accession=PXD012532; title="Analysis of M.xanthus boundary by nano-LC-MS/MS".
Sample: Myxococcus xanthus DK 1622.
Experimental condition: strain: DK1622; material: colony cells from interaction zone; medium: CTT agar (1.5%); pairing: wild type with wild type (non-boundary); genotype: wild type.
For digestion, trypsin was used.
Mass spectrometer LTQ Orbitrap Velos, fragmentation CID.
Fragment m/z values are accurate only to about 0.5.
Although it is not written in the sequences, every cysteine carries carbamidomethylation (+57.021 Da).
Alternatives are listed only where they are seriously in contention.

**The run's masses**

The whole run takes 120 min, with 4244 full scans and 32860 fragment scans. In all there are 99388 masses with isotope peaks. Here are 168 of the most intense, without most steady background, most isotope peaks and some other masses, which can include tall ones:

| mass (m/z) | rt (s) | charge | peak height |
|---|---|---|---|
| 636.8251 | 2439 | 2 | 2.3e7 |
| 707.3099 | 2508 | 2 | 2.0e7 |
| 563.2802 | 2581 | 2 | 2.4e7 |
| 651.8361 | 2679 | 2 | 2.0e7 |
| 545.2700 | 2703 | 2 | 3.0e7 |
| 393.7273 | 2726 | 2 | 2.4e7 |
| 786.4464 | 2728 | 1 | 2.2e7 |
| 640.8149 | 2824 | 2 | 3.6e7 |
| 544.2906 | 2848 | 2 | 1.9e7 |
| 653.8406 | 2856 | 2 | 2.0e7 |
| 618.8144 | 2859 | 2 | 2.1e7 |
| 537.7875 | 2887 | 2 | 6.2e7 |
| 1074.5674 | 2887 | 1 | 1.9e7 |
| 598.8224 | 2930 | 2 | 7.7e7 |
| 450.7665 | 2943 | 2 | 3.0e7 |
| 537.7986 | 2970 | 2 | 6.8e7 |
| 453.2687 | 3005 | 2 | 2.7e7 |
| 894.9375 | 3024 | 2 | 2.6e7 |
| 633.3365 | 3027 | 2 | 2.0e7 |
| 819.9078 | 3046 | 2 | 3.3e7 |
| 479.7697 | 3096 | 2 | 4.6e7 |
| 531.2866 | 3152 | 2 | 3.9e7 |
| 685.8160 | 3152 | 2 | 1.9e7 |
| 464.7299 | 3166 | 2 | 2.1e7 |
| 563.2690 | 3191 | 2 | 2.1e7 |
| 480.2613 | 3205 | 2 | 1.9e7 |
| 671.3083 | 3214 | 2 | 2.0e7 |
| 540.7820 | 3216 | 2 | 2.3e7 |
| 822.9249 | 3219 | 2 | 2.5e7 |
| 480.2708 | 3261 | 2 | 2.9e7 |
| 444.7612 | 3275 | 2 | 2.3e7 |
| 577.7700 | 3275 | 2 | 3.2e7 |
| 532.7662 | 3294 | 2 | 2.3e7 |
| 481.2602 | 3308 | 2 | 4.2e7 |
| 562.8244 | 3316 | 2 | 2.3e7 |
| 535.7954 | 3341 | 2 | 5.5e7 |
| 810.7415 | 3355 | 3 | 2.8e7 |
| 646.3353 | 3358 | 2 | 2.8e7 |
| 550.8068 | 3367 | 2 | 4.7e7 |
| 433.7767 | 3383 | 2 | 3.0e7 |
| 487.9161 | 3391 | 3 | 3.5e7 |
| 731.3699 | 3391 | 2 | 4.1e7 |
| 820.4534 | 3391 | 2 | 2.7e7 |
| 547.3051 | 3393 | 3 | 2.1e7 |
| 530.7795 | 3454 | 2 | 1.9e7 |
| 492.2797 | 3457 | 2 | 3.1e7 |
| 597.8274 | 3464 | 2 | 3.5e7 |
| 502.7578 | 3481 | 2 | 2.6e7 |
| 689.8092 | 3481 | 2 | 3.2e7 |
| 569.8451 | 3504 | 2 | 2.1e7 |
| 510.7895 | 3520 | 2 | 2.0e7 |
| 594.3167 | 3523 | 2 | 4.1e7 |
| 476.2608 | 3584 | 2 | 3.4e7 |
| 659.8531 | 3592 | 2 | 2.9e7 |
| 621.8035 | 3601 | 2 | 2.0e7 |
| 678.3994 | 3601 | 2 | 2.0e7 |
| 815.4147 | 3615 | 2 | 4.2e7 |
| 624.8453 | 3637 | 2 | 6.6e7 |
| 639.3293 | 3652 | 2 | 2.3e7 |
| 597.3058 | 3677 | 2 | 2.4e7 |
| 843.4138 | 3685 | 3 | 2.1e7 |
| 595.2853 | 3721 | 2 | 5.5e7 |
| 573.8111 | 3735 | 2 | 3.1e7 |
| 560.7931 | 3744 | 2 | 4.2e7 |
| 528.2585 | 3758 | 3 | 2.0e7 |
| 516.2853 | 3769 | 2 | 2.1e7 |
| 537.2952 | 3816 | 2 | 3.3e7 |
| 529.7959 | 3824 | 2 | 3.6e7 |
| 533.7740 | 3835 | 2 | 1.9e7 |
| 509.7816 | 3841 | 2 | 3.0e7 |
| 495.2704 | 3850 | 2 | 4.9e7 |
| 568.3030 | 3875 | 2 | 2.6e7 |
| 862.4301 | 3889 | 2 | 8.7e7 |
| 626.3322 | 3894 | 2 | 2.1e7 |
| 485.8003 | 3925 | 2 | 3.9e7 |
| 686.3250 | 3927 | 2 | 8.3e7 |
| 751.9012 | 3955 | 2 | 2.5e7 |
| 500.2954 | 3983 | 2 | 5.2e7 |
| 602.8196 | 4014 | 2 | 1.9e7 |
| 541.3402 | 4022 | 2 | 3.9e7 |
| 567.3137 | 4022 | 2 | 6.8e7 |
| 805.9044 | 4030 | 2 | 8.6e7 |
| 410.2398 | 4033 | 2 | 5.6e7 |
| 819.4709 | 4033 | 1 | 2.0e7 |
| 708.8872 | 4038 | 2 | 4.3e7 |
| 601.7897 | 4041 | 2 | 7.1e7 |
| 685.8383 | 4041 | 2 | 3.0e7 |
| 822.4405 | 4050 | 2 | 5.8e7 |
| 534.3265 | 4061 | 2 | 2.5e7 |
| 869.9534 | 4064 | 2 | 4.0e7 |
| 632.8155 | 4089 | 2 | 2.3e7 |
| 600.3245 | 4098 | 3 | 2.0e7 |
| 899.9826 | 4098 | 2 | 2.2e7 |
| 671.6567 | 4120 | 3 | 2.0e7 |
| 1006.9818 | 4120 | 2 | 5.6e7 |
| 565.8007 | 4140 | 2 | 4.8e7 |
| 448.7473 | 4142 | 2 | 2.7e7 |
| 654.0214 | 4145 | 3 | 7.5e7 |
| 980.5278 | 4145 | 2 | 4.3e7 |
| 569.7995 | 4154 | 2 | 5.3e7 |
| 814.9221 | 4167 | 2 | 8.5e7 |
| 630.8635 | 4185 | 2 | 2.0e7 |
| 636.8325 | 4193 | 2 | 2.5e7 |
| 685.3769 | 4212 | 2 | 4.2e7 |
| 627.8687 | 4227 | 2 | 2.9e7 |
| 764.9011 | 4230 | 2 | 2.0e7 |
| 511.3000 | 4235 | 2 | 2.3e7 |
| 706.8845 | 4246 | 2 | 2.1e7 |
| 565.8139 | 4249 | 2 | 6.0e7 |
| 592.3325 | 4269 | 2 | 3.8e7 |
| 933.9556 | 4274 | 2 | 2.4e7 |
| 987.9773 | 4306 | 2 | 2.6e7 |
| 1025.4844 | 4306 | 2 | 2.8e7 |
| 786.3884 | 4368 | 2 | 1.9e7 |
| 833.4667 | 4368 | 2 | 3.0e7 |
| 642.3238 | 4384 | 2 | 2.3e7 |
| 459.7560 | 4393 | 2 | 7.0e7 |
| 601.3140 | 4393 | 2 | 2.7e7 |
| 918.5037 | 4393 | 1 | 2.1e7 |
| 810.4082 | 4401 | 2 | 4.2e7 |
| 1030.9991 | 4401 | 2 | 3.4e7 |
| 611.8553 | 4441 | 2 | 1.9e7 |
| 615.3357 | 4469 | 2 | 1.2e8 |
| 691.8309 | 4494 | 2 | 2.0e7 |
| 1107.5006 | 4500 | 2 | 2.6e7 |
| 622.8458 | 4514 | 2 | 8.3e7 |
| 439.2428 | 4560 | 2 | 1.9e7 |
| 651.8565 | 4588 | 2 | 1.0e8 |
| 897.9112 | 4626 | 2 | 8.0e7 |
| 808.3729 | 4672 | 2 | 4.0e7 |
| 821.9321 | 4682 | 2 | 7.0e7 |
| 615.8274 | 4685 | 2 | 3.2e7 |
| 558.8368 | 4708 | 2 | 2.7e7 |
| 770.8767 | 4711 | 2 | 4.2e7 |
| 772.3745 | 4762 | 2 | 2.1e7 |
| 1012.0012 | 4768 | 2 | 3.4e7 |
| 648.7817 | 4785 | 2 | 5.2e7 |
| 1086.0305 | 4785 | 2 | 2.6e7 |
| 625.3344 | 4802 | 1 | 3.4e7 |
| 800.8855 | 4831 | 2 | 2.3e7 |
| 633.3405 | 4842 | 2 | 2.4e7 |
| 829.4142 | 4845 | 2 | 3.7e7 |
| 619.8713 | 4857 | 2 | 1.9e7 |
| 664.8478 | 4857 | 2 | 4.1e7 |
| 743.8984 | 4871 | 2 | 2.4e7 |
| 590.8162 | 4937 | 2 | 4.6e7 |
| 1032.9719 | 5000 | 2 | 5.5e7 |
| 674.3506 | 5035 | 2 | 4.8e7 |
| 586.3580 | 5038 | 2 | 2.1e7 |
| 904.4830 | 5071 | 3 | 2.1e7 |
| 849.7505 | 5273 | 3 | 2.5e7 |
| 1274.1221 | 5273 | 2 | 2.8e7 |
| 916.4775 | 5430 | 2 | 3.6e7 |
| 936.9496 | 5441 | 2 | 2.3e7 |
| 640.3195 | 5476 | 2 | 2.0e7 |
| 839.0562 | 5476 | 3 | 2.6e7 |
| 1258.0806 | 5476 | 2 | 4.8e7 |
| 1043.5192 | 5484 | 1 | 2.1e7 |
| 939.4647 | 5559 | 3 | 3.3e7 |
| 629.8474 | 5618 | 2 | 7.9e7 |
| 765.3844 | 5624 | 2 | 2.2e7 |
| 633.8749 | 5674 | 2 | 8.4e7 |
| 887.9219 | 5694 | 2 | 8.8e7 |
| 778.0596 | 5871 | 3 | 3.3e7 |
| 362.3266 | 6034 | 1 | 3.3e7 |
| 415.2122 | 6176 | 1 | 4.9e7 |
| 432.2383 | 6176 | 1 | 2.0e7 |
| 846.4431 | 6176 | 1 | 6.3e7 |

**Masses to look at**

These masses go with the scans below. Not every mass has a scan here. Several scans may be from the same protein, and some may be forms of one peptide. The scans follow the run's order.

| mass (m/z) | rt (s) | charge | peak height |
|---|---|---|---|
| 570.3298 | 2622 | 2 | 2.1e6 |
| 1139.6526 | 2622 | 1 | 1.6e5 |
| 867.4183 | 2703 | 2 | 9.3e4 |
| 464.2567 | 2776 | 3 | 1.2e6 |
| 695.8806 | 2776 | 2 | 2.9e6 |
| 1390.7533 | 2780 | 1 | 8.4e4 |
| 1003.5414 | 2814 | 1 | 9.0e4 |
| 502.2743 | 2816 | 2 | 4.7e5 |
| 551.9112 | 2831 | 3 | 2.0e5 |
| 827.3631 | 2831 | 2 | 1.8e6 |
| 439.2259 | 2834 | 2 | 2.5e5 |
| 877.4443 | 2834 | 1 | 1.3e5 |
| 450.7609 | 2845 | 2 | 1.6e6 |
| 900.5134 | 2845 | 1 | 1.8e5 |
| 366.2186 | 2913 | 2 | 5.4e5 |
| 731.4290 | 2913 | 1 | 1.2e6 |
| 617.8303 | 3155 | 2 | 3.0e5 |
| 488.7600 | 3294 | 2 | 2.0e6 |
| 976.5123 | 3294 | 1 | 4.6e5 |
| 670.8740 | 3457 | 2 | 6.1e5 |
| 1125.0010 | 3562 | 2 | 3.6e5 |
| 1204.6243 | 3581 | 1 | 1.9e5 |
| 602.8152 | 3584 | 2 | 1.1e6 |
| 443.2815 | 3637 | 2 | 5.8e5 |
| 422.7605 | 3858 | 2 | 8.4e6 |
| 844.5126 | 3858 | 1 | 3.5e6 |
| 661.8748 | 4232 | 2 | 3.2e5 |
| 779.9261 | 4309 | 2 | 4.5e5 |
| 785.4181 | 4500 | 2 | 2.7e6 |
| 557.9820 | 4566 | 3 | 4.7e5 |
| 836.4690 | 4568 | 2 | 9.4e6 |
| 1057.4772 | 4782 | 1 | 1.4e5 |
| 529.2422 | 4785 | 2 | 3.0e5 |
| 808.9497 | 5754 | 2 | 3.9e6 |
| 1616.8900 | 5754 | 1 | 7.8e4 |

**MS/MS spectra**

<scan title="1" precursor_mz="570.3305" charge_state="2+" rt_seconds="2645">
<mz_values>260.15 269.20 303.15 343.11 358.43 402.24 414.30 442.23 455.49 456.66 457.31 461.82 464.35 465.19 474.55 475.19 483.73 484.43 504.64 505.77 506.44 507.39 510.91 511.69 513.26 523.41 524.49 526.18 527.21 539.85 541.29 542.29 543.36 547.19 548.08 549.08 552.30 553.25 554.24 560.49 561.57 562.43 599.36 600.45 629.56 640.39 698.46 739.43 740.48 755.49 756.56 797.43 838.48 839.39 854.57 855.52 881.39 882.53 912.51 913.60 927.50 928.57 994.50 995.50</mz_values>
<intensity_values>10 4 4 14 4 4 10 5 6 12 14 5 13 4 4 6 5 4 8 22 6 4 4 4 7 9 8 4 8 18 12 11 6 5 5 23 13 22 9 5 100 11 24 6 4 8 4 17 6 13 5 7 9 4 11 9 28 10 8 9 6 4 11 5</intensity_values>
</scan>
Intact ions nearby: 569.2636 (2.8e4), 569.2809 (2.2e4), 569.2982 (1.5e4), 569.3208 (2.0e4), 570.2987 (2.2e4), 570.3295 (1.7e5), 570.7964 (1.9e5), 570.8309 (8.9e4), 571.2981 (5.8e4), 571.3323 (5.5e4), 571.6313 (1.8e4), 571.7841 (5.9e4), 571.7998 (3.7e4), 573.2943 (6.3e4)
Candidate peptides:
1. VLTAGVGQAPAR (0.99)
Protein: acetyl-CoA C-acetyltransferase (MXAN_3791, Q1D5V0)
Fragment matches:
343.11: y3
414.30: y4
599.36: y6
755.49: y8
927.50: y10
464.35: y10++
442.23: b5
541.29: b6
797.43: b9
523.41: b6-H2O
561.57: precursor-H2O++
600.45: y6 13C
756.56: y8 13C
928.57: y10 13C

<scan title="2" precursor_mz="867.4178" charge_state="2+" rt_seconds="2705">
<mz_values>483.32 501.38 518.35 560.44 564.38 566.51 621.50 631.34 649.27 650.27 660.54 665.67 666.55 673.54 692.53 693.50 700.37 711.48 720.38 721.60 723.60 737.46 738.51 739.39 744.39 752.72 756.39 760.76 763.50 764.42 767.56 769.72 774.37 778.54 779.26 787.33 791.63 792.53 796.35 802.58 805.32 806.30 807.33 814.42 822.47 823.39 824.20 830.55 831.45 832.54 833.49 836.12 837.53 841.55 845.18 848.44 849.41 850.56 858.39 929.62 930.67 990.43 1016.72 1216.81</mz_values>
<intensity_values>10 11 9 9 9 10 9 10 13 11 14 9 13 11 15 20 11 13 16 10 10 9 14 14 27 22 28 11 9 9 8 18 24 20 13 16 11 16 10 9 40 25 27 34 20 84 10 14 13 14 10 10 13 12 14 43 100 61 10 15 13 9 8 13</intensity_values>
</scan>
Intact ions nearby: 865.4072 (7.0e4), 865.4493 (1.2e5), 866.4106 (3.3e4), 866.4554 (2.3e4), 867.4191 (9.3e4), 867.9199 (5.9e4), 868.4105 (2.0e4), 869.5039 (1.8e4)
Candidate peptides:
1. KDGTVTAANASSINDGAAA (0.99)
Protein: acetyl-CoA C-acetyltransferase (MXAN_3791, Q1D5V0)
Fragment matches:
518.35: y6
631.34: y7
805.32: y9
990.43: y11
501.38: b5
673.54: b7
744.39: b8
929.62: b10
823.39: b18++
700.37: y8-H2O
483.32: b5-H2O
806.30: y9 13C

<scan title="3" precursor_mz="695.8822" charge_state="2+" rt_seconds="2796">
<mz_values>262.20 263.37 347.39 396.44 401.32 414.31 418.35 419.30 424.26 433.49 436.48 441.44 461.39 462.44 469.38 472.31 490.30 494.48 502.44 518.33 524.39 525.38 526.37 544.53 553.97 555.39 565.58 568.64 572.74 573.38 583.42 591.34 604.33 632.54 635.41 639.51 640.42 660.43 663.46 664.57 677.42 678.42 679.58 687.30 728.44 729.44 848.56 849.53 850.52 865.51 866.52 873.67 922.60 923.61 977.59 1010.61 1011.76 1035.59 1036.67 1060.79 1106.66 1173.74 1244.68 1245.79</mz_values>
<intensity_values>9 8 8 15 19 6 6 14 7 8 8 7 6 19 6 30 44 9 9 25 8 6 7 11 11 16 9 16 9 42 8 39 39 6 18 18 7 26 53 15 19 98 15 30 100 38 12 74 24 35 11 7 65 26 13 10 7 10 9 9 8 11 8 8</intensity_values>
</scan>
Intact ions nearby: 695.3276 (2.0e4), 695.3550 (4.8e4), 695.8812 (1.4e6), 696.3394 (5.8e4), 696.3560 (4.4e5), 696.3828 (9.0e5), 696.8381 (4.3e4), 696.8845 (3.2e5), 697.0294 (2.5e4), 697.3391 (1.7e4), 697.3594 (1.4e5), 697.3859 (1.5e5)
Candidate peptides:
1. GGAVALGHPIGASGAR (0.99)
Protein: acetyl-CoA C-acetyltransferase (MXAN_3791, Q1D5V0)
Fragment matches:
461.39: y5
518.33: y6
728.44: y8
865.51: y9
433.49: y9++
922.60: y10
1035.59: y11
1106.66: y12
553.97: y12++
469.38: b6
526.37: b7
663.46: b8
873.67: b10
573.38: b14++
424.26: y9-H2O++
441.44: a6
635.41: a8
687.30: precursor-H2O++
664.57: b8 13C
729.44: y8 13C
866.52: y9 13C
923.61: y10 13C

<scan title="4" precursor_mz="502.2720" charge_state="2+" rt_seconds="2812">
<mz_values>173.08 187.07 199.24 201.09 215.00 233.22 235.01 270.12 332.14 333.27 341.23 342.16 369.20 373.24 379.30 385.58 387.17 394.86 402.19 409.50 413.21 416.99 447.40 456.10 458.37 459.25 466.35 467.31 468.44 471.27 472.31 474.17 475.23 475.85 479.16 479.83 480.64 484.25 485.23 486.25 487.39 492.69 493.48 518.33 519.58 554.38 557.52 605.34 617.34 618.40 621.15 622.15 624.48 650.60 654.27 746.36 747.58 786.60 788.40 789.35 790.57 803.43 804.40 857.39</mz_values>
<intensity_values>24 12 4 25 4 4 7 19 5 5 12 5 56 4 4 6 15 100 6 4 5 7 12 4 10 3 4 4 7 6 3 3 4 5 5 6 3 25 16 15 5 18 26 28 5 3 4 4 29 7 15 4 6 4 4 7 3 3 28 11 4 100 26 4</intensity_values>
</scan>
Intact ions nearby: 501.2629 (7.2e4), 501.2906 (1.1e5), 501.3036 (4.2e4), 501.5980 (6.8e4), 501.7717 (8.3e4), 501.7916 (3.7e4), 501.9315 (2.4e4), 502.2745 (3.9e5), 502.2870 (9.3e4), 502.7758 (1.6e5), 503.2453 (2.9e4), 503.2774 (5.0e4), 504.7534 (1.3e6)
Candidate peptides:
1. SLGEVANSVK (0.99)
Protein: Phenylalanine--tRNA ligase alpha subunit (pheS, Q1D6E0)
Fragment matches:
447.40: y4
518.33: y5
617.34: y6
746.36: y7
803.43: y8
402.19: y8++
201.09: b2
387.17: b4
857.39: b9
369.20: b4-H2O
654.27: b7-NH3
173.08: a2
493.48: precursor-H2O++
618.40: y6 13C
804.40: y8 13C

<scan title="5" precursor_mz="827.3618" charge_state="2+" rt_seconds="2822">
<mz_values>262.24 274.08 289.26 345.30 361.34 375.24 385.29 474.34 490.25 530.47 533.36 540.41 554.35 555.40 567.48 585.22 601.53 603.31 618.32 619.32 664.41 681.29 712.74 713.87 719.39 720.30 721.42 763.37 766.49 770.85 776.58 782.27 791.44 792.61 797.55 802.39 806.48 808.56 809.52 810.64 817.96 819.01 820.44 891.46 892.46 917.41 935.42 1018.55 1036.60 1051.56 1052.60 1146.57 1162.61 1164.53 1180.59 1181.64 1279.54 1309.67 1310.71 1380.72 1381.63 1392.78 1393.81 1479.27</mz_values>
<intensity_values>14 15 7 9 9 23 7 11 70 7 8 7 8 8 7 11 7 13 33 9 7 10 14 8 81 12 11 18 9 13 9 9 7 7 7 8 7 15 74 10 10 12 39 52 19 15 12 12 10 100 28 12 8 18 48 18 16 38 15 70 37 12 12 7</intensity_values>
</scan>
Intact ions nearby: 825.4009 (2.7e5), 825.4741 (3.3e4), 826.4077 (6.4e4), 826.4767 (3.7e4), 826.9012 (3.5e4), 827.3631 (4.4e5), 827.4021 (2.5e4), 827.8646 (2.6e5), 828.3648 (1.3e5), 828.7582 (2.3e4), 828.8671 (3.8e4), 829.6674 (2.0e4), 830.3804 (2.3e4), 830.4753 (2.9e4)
Candidate peptides:
1. ICAEECATTQDISR (0.99)
Protein: acetyl-CoA C-acetyltransferase (MXAN_3791, Q1D5V0)
Fragment matches:
262.24: y2
375.24: y3
490.25: y4
618.32: y5
719.39: y6
820.44: y7
891.46: y8
1051.56: y9
1180.59: y10
1309.67: y11
1380.72: y12
770.85: y13++
274.08: b2
345.30: b3
474.34: b4
603.31: b5
763.37: b6
935.42: b8
1036.60: b9
1164.53: b10
1279.54: b11
1162.61: y10-H2O
585.22: b5-H2O
917.41: b8-H2O
1146.57: b10-H2O
806.48: a7
619.32: y5 13C
720.30: y6 13C
892.46: y8 13C
1052.60: y9 13C
1181.64: y10 13C
1310.71: y11 13C
1381.63: y12 13C

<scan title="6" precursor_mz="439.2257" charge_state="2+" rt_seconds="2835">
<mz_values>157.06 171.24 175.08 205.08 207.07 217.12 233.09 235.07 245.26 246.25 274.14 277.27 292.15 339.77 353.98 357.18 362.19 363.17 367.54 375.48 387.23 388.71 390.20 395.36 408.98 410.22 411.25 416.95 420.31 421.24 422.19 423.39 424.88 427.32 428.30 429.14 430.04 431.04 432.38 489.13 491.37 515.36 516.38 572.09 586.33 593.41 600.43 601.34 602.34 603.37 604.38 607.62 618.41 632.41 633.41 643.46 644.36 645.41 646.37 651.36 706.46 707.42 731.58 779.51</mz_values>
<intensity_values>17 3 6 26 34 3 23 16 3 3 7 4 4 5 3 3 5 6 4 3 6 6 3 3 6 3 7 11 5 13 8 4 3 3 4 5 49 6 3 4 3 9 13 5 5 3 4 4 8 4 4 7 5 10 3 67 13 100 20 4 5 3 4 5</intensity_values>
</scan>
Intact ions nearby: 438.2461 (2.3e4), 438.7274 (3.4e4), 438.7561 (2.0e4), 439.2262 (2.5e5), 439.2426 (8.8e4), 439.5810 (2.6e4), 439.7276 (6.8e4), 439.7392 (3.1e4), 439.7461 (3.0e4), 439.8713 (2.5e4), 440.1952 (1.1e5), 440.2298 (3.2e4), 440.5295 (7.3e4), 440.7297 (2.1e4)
Candidate peptides:
1. TMEEIVR (0.98)
Protein: Phenylalanine--tRNA ligase alpha subunit (pheS, Q1D6E0)
Fragment matches:
175.08: y1
274.14: y2
387.23: y3
516.38: y4
645.41: y5
233.09: b2
362.19: b3
157.06: y1-H2O
586.33: b5-H2O
205.08: a2
430.04: precursor-H2O++
646.37: y5 13C

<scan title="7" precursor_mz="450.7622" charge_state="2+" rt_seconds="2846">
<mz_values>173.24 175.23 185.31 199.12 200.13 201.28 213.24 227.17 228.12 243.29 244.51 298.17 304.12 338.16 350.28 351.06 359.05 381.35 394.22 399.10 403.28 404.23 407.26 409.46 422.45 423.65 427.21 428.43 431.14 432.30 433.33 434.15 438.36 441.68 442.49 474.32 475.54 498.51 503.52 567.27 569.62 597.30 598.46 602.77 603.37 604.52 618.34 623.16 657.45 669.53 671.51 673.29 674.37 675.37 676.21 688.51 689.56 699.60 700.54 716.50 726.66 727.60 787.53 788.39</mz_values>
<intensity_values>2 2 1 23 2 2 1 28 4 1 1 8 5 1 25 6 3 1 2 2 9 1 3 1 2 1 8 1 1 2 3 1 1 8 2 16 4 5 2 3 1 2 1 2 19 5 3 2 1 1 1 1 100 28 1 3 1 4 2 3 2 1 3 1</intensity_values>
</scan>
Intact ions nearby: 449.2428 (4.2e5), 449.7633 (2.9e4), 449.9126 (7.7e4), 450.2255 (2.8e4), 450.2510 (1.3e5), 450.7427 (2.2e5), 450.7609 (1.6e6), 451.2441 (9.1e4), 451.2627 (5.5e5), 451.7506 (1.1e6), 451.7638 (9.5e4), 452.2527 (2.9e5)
Candidate peptides:
1. LLAEAVER (0.99)
Protein: Phenylalanine--tRNA ligase alpha subunit (pheS, Q1D6E0)
Fragment matches:
304.12: y2
403.28: y3
474.32: y4
603.37: y5
674.37: y6
787.53: y7
227.17: b2
298.17: b3
427.21: b4
498.51: b5
597.30: b6
199.12: a2
404.23: y3 13C
598.46: b6 13C
604.52: y5 13C
675.37: y6 13C
788.39: y7 13C

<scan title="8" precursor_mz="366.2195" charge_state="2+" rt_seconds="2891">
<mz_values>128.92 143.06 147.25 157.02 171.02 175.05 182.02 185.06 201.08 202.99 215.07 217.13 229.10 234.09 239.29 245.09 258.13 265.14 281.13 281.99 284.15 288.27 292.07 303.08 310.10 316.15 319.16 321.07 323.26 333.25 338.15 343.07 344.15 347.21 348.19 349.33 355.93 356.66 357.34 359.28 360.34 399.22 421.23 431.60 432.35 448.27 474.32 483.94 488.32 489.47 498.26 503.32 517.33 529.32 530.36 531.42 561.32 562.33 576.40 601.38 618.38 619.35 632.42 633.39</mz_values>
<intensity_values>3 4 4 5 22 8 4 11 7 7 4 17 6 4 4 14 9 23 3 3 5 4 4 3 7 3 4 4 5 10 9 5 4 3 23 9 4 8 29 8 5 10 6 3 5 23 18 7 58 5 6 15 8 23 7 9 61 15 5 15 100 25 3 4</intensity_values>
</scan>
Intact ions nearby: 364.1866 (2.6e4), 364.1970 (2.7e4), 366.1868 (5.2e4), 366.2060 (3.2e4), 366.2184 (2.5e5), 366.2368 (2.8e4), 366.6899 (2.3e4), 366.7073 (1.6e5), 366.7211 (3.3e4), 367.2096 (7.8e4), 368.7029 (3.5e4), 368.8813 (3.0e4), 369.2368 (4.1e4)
Candidate peptides:
1. LGLDVSK (0.99)
Protein: acetyl-CoA C-acetyltransferase (MXAN_3791, Q1D5V0)
Fragment matches:
147.25: y1
234.09: y2
333.25: y3
448.27: y4
561.32: y5
618.38: y6
171.02: b2
284.15: b3
399.22: b4
498.26: b5
217.13: y2-NH3
316.15: y3-NH3
601.38: y6-NH3
143.06: a2
357.34: precursor-H2O++
562.33: y5 13C
619.35: y6 13C

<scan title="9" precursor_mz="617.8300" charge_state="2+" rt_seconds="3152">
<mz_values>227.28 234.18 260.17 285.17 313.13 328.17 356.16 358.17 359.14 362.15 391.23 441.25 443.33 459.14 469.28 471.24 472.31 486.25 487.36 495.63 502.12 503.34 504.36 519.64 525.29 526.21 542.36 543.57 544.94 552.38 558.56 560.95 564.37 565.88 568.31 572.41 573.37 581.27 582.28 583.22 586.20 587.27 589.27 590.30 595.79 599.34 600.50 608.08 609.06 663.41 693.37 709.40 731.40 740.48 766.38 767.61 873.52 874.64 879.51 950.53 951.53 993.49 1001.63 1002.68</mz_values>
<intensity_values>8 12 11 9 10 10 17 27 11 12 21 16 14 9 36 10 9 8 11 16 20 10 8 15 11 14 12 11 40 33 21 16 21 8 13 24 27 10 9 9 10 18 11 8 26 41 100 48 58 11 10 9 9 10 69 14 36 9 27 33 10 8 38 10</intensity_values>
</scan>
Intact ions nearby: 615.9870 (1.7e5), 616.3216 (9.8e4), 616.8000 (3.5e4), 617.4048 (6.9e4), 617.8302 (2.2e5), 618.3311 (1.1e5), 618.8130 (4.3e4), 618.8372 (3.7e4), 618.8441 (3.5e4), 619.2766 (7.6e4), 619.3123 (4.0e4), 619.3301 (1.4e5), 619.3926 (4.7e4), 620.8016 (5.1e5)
Relative to scan 3, this peptide measures about 156.10 Da lighter. Recurring here: scan 3's b6, b8 and b10. Shifted by that mass: scan 3's y6 to 362.15 (y5 here), y8 to 572.41 (y7 here), y9 to 709.40 (y8 here), y10 to 766.38 (y9 here), y11 to 879.51 (y10 here).
Candidate peptides:
1. GGAVALGHPIGASGA (0.99)
Protein: acetyl-CoA C-acetyltransferase (MXAN_3791, Q1D5V0)
Fragment matches:
234.18: y3
362.15: y5
572.41: y7
709.40: y8
766.38: y9
879.51: y10
950.53: y11
525.29: y12++
560.95: y13++
285.17: b4
356.16: b5
469.28: b6
663.41: b8
873.52: b10
1001.63: b12
544.94: b13++
328.17: a5
441.25: a6
609.06: precursor-H2O++
874.64: b10 13C
951.53: y11 13C
1002.68: b12 13C

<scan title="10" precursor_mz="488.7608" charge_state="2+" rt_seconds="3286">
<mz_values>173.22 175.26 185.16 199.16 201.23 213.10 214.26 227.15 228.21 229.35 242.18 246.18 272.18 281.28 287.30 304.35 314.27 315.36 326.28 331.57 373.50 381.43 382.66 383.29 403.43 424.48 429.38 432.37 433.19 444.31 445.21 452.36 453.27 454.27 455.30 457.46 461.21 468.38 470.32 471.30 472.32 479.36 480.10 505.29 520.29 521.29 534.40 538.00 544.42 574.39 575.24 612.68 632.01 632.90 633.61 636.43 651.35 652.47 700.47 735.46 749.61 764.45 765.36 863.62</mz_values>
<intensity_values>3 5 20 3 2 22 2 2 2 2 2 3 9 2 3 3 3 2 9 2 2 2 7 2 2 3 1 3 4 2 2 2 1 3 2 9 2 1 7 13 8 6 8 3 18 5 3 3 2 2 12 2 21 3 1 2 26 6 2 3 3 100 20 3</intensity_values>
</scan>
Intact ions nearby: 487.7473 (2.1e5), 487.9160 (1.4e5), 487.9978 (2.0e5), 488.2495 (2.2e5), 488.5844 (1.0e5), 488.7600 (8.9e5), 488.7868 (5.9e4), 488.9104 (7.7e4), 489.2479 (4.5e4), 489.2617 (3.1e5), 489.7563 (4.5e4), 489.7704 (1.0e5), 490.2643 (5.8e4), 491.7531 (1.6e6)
Candidate peptides:
1. LVLMSEER (0.99)
Protein: acetyl-CoA C-acetyltransferase (MXAN_3791, Q1D5V0)
Fragment matches:
175.26: y1
304.35: y2
433.19: y3
520.29: y4
651.35: y5
764.45: y6
863.62: y7
432.37: y7++
213.10: b2
326.28: b3
457.46: b4
544.42: b5
287.30: y2-NH3
185.16: a2
521.29: y4 13C
652.47: y5 13C
765.36: y6 13C

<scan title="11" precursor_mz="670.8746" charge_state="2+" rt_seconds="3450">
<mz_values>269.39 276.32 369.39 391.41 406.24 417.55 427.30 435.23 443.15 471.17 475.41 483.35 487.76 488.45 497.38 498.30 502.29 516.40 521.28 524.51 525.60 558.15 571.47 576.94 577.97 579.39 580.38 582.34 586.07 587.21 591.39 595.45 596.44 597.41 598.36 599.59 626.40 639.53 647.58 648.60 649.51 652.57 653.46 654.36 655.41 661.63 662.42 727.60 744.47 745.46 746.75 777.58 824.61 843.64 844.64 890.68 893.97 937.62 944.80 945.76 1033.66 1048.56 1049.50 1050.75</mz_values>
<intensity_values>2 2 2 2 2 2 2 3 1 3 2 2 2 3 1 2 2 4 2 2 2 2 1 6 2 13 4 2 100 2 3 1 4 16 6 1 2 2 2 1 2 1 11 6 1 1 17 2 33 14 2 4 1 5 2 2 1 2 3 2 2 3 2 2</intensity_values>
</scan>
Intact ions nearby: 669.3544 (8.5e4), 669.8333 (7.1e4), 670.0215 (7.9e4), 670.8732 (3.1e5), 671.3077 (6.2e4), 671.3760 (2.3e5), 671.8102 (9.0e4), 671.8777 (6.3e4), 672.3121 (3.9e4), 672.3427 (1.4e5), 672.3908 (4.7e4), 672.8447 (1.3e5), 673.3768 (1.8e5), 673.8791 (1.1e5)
Candidate peptides:
1. GLPETVPATTLNK (0.99)
Protein: acetyl-CoA C-acetyltransferase (MXAN_3791, Q1D5V0)
Fragment matches:
744.47: y7
843.64: y8
586.07: y11++
498.30: b5
597.41: b6
579.39: b6-H2O
369.39: a4
598.36: b6 13C
745.46: y7 13C
844.64: y8 13C

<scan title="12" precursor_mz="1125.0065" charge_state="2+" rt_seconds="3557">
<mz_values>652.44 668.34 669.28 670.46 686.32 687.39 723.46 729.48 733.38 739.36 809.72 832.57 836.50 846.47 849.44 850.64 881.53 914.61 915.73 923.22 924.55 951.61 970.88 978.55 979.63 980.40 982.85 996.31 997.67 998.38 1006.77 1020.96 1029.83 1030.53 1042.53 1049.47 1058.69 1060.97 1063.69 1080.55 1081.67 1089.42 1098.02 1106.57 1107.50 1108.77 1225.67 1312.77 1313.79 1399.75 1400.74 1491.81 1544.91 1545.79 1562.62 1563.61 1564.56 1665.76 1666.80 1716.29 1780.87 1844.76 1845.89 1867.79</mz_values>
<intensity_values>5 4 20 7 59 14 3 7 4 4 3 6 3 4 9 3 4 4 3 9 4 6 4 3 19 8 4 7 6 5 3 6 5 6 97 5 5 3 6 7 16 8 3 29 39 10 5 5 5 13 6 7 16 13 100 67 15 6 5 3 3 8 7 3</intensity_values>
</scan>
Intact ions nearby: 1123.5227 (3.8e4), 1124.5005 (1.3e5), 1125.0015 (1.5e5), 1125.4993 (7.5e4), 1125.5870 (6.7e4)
Candidate peptides: unassigned

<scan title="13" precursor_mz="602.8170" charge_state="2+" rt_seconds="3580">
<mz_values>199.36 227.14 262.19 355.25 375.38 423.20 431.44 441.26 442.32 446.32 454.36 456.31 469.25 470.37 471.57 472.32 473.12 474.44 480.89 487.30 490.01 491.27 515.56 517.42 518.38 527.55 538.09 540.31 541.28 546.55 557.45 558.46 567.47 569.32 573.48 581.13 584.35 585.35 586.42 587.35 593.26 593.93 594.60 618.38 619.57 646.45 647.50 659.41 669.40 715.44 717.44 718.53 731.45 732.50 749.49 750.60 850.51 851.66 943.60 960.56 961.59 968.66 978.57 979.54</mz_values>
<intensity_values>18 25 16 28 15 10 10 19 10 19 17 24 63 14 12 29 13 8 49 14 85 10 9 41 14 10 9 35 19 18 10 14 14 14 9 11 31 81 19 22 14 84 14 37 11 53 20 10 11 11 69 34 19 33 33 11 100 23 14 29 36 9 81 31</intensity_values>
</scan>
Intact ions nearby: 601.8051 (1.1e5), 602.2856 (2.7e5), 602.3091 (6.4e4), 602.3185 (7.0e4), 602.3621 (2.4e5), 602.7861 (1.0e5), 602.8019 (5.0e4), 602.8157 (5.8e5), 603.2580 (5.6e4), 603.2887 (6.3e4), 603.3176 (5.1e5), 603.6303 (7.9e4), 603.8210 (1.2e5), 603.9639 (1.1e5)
Candidate peptides:
1. LLQTMQDLDK (0.99)
Protein: acetyl-CoA C-acetyltransferase (MXAN_3791, Q1D5V0)
Fragment matches:
262.19: y2
618.38: y5
749.49: y6
850.51: y7
978.57: y8
546.55: y9++
227.14: b2
355.25: b3
456.31: b4
587.35: b5
715.44: b6
943.60: b8
569.32: b5-H2O
375.38: y3 or y6++
490.01: y8++ or y4
593.93: precursor-H2O++
619.57: y5 13C
750.60: y6 13C
851.66: y7 13C
979.54: y8 13C

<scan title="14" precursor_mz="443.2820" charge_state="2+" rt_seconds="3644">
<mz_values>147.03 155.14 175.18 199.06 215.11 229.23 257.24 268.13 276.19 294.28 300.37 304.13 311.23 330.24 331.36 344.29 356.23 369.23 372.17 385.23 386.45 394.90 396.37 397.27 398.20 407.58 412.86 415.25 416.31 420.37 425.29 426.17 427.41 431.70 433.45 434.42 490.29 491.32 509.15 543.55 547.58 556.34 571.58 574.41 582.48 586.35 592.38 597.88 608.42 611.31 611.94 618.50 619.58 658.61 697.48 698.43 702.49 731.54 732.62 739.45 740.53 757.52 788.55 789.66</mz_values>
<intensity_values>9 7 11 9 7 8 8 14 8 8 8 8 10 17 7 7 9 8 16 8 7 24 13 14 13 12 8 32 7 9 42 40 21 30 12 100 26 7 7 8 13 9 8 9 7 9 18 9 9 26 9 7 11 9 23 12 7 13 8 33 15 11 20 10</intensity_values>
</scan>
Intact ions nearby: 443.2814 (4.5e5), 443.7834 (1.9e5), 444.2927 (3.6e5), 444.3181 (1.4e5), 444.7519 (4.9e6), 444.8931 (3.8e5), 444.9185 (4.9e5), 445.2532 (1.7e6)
Candidate peptides:
1. PGLKPVFK (0.99)
Protein: acetyl-CoA C-acetyltransferase (MXAN_3791, Q1D5V0)
Fragment matches:
147.03: y1
294.28: y2
490.29: y4
618.50: y5
731.54: y6
788.55: y7
394.90: y7++
155.14: b2
268.13: b3
396.37: b4
592.38: b6
739.45: b7
276.19: y2-H2O
574.41: b6-H2O
434.42: precursor-H2O++
491.32: y4 13C
732.62: y6 13C
740.53: b7 13C
789.66: y7 13C

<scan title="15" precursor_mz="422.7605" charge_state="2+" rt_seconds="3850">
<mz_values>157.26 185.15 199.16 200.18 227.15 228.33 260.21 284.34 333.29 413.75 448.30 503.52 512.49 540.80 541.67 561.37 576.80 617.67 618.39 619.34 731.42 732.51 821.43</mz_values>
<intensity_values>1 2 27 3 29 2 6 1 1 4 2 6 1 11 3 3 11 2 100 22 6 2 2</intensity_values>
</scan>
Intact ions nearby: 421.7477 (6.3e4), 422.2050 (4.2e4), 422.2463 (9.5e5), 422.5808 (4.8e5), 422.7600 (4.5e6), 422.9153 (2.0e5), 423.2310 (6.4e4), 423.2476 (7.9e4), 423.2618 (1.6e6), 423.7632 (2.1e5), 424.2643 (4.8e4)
Against scan 8, the neutral mass is about 113.08 Da heavier. Recurring here: that scan's y3, y4, y5 and y6. Moved by the same mass: scan 8's b2 to 284.34 (b3 here).
Candidate peptides:
1. LLGLDVSK (0.99)
Protein: acetyl-CoA C-acetyltransferase (MXAN_3791, Q1D5V0)
Fragment matches:
333.29: y3
448.30: y4
561.37: y5
618.39: y6
731.42: y7
227.15: b2
284.34: b3
199.16: a2
413.75: precursor-H2O++
619.34: y6 13C
732.51: y7 13C

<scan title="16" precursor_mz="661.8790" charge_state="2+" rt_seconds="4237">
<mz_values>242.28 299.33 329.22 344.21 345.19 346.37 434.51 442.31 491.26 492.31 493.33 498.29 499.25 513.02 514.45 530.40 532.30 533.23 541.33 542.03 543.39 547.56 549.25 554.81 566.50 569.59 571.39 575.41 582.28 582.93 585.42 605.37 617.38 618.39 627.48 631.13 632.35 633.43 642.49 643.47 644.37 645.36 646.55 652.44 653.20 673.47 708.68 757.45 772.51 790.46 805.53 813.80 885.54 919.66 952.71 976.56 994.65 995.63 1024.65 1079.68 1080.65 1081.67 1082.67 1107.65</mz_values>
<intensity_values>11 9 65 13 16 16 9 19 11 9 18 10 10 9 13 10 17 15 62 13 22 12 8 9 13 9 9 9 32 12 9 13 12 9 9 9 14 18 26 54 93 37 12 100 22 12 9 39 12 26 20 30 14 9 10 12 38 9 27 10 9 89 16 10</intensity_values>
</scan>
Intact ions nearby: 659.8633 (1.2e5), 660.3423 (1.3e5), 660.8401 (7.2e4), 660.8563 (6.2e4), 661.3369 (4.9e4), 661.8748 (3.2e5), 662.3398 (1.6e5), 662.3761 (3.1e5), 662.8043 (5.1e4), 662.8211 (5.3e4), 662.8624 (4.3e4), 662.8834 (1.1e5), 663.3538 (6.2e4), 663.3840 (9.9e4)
Candidate peptides:
1. LQGPGLDVTLPGR (0.99)
Protein: Phenylalanine--tRNA ligase alpha subunit (pheS, Q1D6E0)
Fragment matches:
329.22: y3
442.31: y4
543.39: y5
642.49: y6
757.45: y7
1024.65: y10
513.02: y10++
1081.67: y11
541.33: y11++
605.37: y12++
242.28: b2
299.33: b3
566.50: b6
994.65: b10
976.56: b10-H2O
652.44: precursor-H2O++
995.63: b10 13C
1082.67: y11 13C

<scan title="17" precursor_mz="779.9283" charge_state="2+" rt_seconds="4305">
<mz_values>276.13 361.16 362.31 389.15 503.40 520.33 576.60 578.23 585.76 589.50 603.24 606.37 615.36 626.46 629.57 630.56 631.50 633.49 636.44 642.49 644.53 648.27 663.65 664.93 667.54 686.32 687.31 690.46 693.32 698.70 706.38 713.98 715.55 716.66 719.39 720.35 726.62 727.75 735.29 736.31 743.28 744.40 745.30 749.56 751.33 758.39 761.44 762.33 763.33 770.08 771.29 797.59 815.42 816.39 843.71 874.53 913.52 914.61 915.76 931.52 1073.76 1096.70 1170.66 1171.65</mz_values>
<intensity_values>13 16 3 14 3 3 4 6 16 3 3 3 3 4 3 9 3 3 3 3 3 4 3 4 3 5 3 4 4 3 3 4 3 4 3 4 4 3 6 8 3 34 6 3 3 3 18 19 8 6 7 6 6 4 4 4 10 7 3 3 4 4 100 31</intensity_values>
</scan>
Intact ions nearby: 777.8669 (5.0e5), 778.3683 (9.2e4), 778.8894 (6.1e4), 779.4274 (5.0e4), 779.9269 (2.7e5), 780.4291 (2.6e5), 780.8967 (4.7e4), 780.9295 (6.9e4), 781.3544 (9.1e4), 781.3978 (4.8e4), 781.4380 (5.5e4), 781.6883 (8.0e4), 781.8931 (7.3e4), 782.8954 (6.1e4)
Relative to scan 11, this peptide measures about 218.11 Da heavier. Shared peaks include scan 11's y7 and y11++. Shifted by that mass: that scan's b6 to 815.42 (b8 here).
Candidate peptides:
1. FAGLPETVPATTLNK (0.99)
Protein: acetyl-CoA C-acetyltransferase (MXAN_3791, Q1D5V0)
Fragment matches:
744.40: y7
1170.66: y11
585.76: y11++
706.38: y14++
276.13: b3
389.15: b4
615.36: b6
815.42: b8
361.16: a4
745.30: y7 13C
816.39: b8 13C
1171.65: y11 13C

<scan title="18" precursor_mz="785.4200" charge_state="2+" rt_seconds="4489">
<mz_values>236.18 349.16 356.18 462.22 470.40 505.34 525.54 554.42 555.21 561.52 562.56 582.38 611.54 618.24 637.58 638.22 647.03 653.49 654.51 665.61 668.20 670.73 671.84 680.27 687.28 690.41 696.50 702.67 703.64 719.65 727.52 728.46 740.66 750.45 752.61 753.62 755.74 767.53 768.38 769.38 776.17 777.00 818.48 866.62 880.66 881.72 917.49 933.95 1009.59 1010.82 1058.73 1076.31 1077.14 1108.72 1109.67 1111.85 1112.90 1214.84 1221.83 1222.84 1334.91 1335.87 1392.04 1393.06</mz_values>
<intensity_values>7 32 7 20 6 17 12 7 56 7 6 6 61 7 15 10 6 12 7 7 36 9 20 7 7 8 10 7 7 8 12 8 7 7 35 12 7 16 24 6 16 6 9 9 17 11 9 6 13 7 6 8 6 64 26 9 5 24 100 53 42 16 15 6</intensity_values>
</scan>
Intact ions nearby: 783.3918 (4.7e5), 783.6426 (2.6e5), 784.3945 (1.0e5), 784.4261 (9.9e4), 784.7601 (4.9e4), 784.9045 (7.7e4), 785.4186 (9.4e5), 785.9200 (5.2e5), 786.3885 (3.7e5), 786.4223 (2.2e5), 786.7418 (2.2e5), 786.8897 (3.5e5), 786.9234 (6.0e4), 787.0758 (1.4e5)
Candidate peptides:
1. AGVKPEAVQEVILGC (0.99)
Protein: acetyl-CoA C-acetyltransferase (MXAN_3791, Q1D5V0)
Fragment matches:
236.18: y2
349.16: y3
462.22: y4
561.52: y5
690.41: y6
818.48: y7
917.49: y8
1214.84: y11
671.84: y12++
356.18: b4
582.38: b6
653.49: b7
752.61: b8
880.66: b9
1009.59: b10
505.34: b10++
1108.72: b11
555.21: b11++
1221.83: b12
611.54: b12++
1334.91: b13
668.20: b13++
1392.04: b14
696.50: b14++
554.42: a6
753.62: b8 13C
881.72: b9 13C
1109.67: b11 13C
1222.84: b12 13C
1335.87: b13 13C
1393.06: b14 13C

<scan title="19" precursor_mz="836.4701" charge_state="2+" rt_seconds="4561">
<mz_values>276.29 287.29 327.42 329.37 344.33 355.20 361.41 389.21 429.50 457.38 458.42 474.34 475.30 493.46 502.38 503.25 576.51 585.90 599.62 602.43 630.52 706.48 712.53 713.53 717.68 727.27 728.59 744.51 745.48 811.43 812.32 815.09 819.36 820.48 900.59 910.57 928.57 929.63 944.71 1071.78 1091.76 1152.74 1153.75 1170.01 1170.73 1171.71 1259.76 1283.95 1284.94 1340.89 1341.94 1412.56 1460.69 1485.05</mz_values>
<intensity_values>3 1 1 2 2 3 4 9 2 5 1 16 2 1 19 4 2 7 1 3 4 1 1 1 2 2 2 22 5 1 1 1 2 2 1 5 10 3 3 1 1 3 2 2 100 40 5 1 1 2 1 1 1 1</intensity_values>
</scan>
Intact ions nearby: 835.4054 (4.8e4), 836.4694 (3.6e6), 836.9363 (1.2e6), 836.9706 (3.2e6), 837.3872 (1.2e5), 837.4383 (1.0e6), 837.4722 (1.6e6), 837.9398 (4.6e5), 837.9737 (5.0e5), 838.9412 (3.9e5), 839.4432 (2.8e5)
Compared with scan 17, the neutral mass is about 113.08 Da heavier. The peaks in common include scan 17's y7, y11 and y11++. Moved by the same mass: that scan's b3 to 389.21 (b4 here), b4 to 502.38 (b5 here), b8 to 928.57 (b9 here).
Candidate peptides:
1. IFAGLPETVPATTLNK (0.99)
Protein: acetyl-CoA C-acetyltransferase (MXAN_3791, Q1D5V0)
Fragment matches:
744.51: y7
944.71: y9
1170.73: y11
585.90: y11++
389.21: b4
502.38: b5
928.57: b9
457.38: y4-H2O
630.52: y6-NH3
1152.74: y11-H2O
910.57: b9-H2O
361.41: a4
474.34: a5
503.25: b5 13C
745.48: y7 13C
929.63: b9 13C
1171.71: y11 13C

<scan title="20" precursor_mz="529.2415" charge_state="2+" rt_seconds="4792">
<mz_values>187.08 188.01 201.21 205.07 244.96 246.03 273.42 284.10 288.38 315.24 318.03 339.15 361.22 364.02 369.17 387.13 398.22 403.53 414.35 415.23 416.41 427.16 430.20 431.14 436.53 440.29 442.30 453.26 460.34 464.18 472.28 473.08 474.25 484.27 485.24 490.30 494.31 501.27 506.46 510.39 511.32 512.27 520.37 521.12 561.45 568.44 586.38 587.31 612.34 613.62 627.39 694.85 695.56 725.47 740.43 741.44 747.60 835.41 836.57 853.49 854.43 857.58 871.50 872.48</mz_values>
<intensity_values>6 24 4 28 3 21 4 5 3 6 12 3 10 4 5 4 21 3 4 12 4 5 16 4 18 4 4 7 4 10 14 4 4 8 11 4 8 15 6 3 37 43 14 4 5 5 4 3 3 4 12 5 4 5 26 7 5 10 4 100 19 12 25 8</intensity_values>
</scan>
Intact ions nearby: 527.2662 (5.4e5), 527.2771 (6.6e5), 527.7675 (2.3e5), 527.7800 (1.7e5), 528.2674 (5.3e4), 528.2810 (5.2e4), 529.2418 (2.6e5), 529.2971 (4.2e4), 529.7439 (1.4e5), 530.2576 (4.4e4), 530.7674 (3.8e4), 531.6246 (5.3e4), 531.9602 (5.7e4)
Candidate peptides:
1. DAMIHDGLW (0.99)
Protein: acetyl-CoA C-acetyltransferase (MXAN_3791, Q1D5V0)
Fragment matches:
205.07: y1
490.30: y4
627.39: y5
871.50: y7
436.53: y7++
318.03: b3
568.44: b5
853.49: b8
835.41: b8-H2O
740.43: y6 or b7
520.37: precursor-H2O++
836.57: b8-H2O 13C
854.43: b8 13C
872.48: y7 13C

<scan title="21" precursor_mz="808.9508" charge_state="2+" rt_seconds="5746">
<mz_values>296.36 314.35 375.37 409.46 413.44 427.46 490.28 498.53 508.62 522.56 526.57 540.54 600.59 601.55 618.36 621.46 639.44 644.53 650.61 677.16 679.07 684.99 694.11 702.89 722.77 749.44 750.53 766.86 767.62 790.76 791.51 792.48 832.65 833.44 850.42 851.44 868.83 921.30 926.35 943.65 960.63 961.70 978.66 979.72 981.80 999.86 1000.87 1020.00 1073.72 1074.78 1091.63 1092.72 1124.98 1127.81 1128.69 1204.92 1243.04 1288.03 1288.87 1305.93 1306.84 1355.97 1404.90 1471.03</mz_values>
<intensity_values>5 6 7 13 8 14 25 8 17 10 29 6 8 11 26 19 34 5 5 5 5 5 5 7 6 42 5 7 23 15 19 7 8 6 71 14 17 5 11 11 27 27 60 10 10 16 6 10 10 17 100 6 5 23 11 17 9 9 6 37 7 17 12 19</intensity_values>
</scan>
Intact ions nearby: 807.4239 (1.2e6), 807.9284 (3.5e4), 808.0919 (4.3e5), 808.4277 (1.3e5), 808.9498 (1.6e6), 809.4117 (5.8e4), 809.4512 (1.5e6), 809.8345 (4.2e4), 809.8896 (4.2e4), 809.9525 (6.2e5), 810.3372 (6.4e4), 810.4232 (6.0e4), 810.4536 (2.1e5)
Relative to scan 13, this peptide measures about 412.27 Da heavier. The peaks in common include scan 13's y5, y6, y7 and y8. Shifted by that mass: that scan's b2 to 639.44 (b6 here), b3 to 767.62 (b7 here), b4 to 868.83 (b8 here), b5 to 999.86 (b9 here), b6 to 1127.81 (b10 here).
Candidate peptides:
1. VLVTLLQTMQDLDK (0.99)
Protein: acetyl-CoA C-acetyltransferase (MXAN_3791, Q1D5V0)
Fragment matches:
375.37: y3
490.28: y4
618.36: y5
749.44: y6
850.42: y7
978.66: y8
1091.63: y9
1204.92: y10
1305.93: y11
1404.90: y12
413.44: b4
526.57: b5
639.44: b6
767.62: b7
868.83: b8
999.86: b9
1127.81: b10
1243.04: b11
1355.97: b12
1471.03: b13
600.59: y5-H2O
601.55: y5-NH3
832.65: y7-H2O
960.63: y8-H2O
961.70: y8-NH3
1073.72: y9-H2O
1074.78: y9-NH3
644.53: y11-H2O++
694.11: y12-H2O++
508.62: b5-H2O
621.46: b6-H2O
981.80: b9-H2O
498.53: a5
851.44: y7 13C
979.72: y8 13C
1000.87: b9 13C
1092.72: y9 13C
1128.69: b10 13C
1306.84: y11 13C

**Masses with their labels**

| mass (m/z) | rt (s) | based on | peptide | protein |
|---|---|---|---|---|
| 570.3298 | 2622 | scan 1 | VLTAGVGQAPAR | acetyl-CoA C-acetyltransferase (Q1D5V0) |
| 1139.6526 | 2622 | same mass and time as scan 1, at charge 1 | VLTAGVGQAPAR | acetyl-CoA C-acetyltransferase (Q1D5V0) |
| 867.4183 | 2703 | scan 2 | KDGTVTAANASSINDGAAA | acetyl-CoA C-acetyltransferase (Q1D5V0) |
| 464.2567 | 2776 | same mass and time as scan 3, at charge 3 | GGAVALGHPIGASGAR | acetyl-CoA C-acetyltransferase (Q1D5V0) |
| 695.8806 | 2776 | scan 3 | GGAVALGHPIGASGAR | acetyl-CoA C-acetyltransferase (Q1D5V0) |
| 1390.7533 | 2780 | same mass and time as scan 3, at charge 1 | GGAVALGHPIGASGAR | acetyl-CoA C-acetyltransferase (Q1D5V0) |
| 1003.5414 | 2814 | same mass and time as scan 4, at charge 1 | SLGEVANSVK | pheS |
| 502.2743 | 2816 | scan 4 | SLGEVANSVK | pheS |
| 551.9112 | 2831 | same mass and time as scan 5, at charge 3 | ICAEECATTQDISR | acetyl-CoA C-acetyltransferase (Q1D5V0) |
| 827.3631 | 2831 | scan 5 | ICAEECATTQDISR | acetyl-CoA C-acetyltransferase (Q1D5V0) |
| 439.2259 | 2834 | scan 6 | TMEEIVR | pheS |
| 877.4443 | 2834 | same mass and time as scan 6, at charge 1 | TMEEIVR | pheS |
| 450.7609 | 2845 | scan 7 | LLAEAVER | pheS |
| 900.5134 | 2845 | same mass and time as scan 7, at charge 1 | LLAEAVER | pheS |
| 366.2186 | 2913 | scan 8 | LGLDVSK | acetyl-CoA C-acetyltransferase (Q1D5V0) |
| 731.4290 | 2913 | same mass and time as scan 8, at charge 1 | LGLDVSK | acetyl-CoA C-acetyltransferase (Q1D5V0) |
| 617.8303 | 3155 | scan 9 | GGAVALGHPIGASGA | acetyl-CoA C-acetyltransferase (Q1D5V0) |
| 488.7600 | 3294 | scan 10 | LVLMSEER | acetyl-CoA C-acetyltransferase (Q1D5V0) |
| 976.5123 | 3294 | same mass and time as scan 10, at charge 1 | LVLMSEER | acetyl-CoA C-acetyltransferase (Q1D5V0) |
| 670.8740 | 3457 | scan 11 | GLPETVPATTLNK | acetyl-CoA C-acetyltransferase (Q1D5V0) |
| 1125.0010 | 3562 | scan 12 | unknown | - |
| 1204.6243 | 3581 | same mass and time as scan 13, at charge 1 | LLQTMQDLDK | acetyl-CoA C-acetyltransferase (Q1D5V0) |
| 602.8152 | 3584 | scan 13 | LLQTMQDLDK | acetyl-CoA C-acetyltransferase (Q1D5V0) |
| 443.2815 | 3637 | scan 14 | PGLKPVFK | acetyl-CoA C-acetyltransferase (Q1D5V0) |
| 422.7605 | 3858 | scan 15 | LLGLDVSK | acetyl-CoA C-acetyltransferase (Q1D5V0) |
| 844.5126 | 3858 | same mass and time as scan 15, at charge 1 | LLGLDVSK | acetyl-CoA C-acetyltransferase (Q1D5V0) |
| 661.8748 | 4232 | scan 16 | LQGPGLDVTLPGR | pheS |
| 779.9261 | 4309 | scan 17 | FAGLPETVPATTLNK | acetyl-CoA C-acetyltransferase (Q1D5V0) |
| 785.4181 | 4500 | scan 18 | AGVKPEAVQEVILGC | acetyl-CoA C-acetyltransferase (Q1D5V0) |
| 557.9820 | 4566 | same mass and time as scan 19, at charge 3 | IFAGLPETVPATTLNK | acetyl-CoA C-acetyltransferase (Q1D5V0) |
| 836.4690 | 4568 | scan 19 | IFAGLPETVPATTLNK | acetyl-CoA C-acetyltransferase (Q1D5V0) |
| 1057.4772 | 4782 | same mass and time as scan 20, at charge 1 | DAMIHDGLW | acetyl-CoA C-acetyltransferase (Q1D5V0) |
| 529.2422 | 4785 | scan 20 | DAMIHDGLW | acetyl-CoA C-acetyltransferase (Q1D5V0) |
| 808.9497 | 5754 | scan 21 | VLVTLLQTMQDLDK | acetyl-CoA C-acetyltransferase (Q1D5V0) |
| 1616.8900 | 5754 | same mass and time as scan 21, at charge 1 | VLVTLLQTMQDLDK | acetyl-CoA C-acetyltransferase (Q1D5V0) |

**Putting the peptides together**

- Scans 1, 2, 3, 5, 8, 9, 10, 11, 13, 14, 15, 17, 18, 19, 20 and 21: 16 peptides of acetyl-CoA C-acetyltransferase (MXAN_3791, Q1D5V0). These scans cover residues 42-68, 72-87, 142-150, 160-173, 231-265, 331-338 and 343-372 of its 393 residues.
- Scans 4, 6, 7 and 16: 4 peptides of Phenylalanine--tRNA ligase alpha subunit (pheS, Q1D6E0). These scans cover residues 56-65, 71-78, 88-100 and 113-119 of its 349 residues.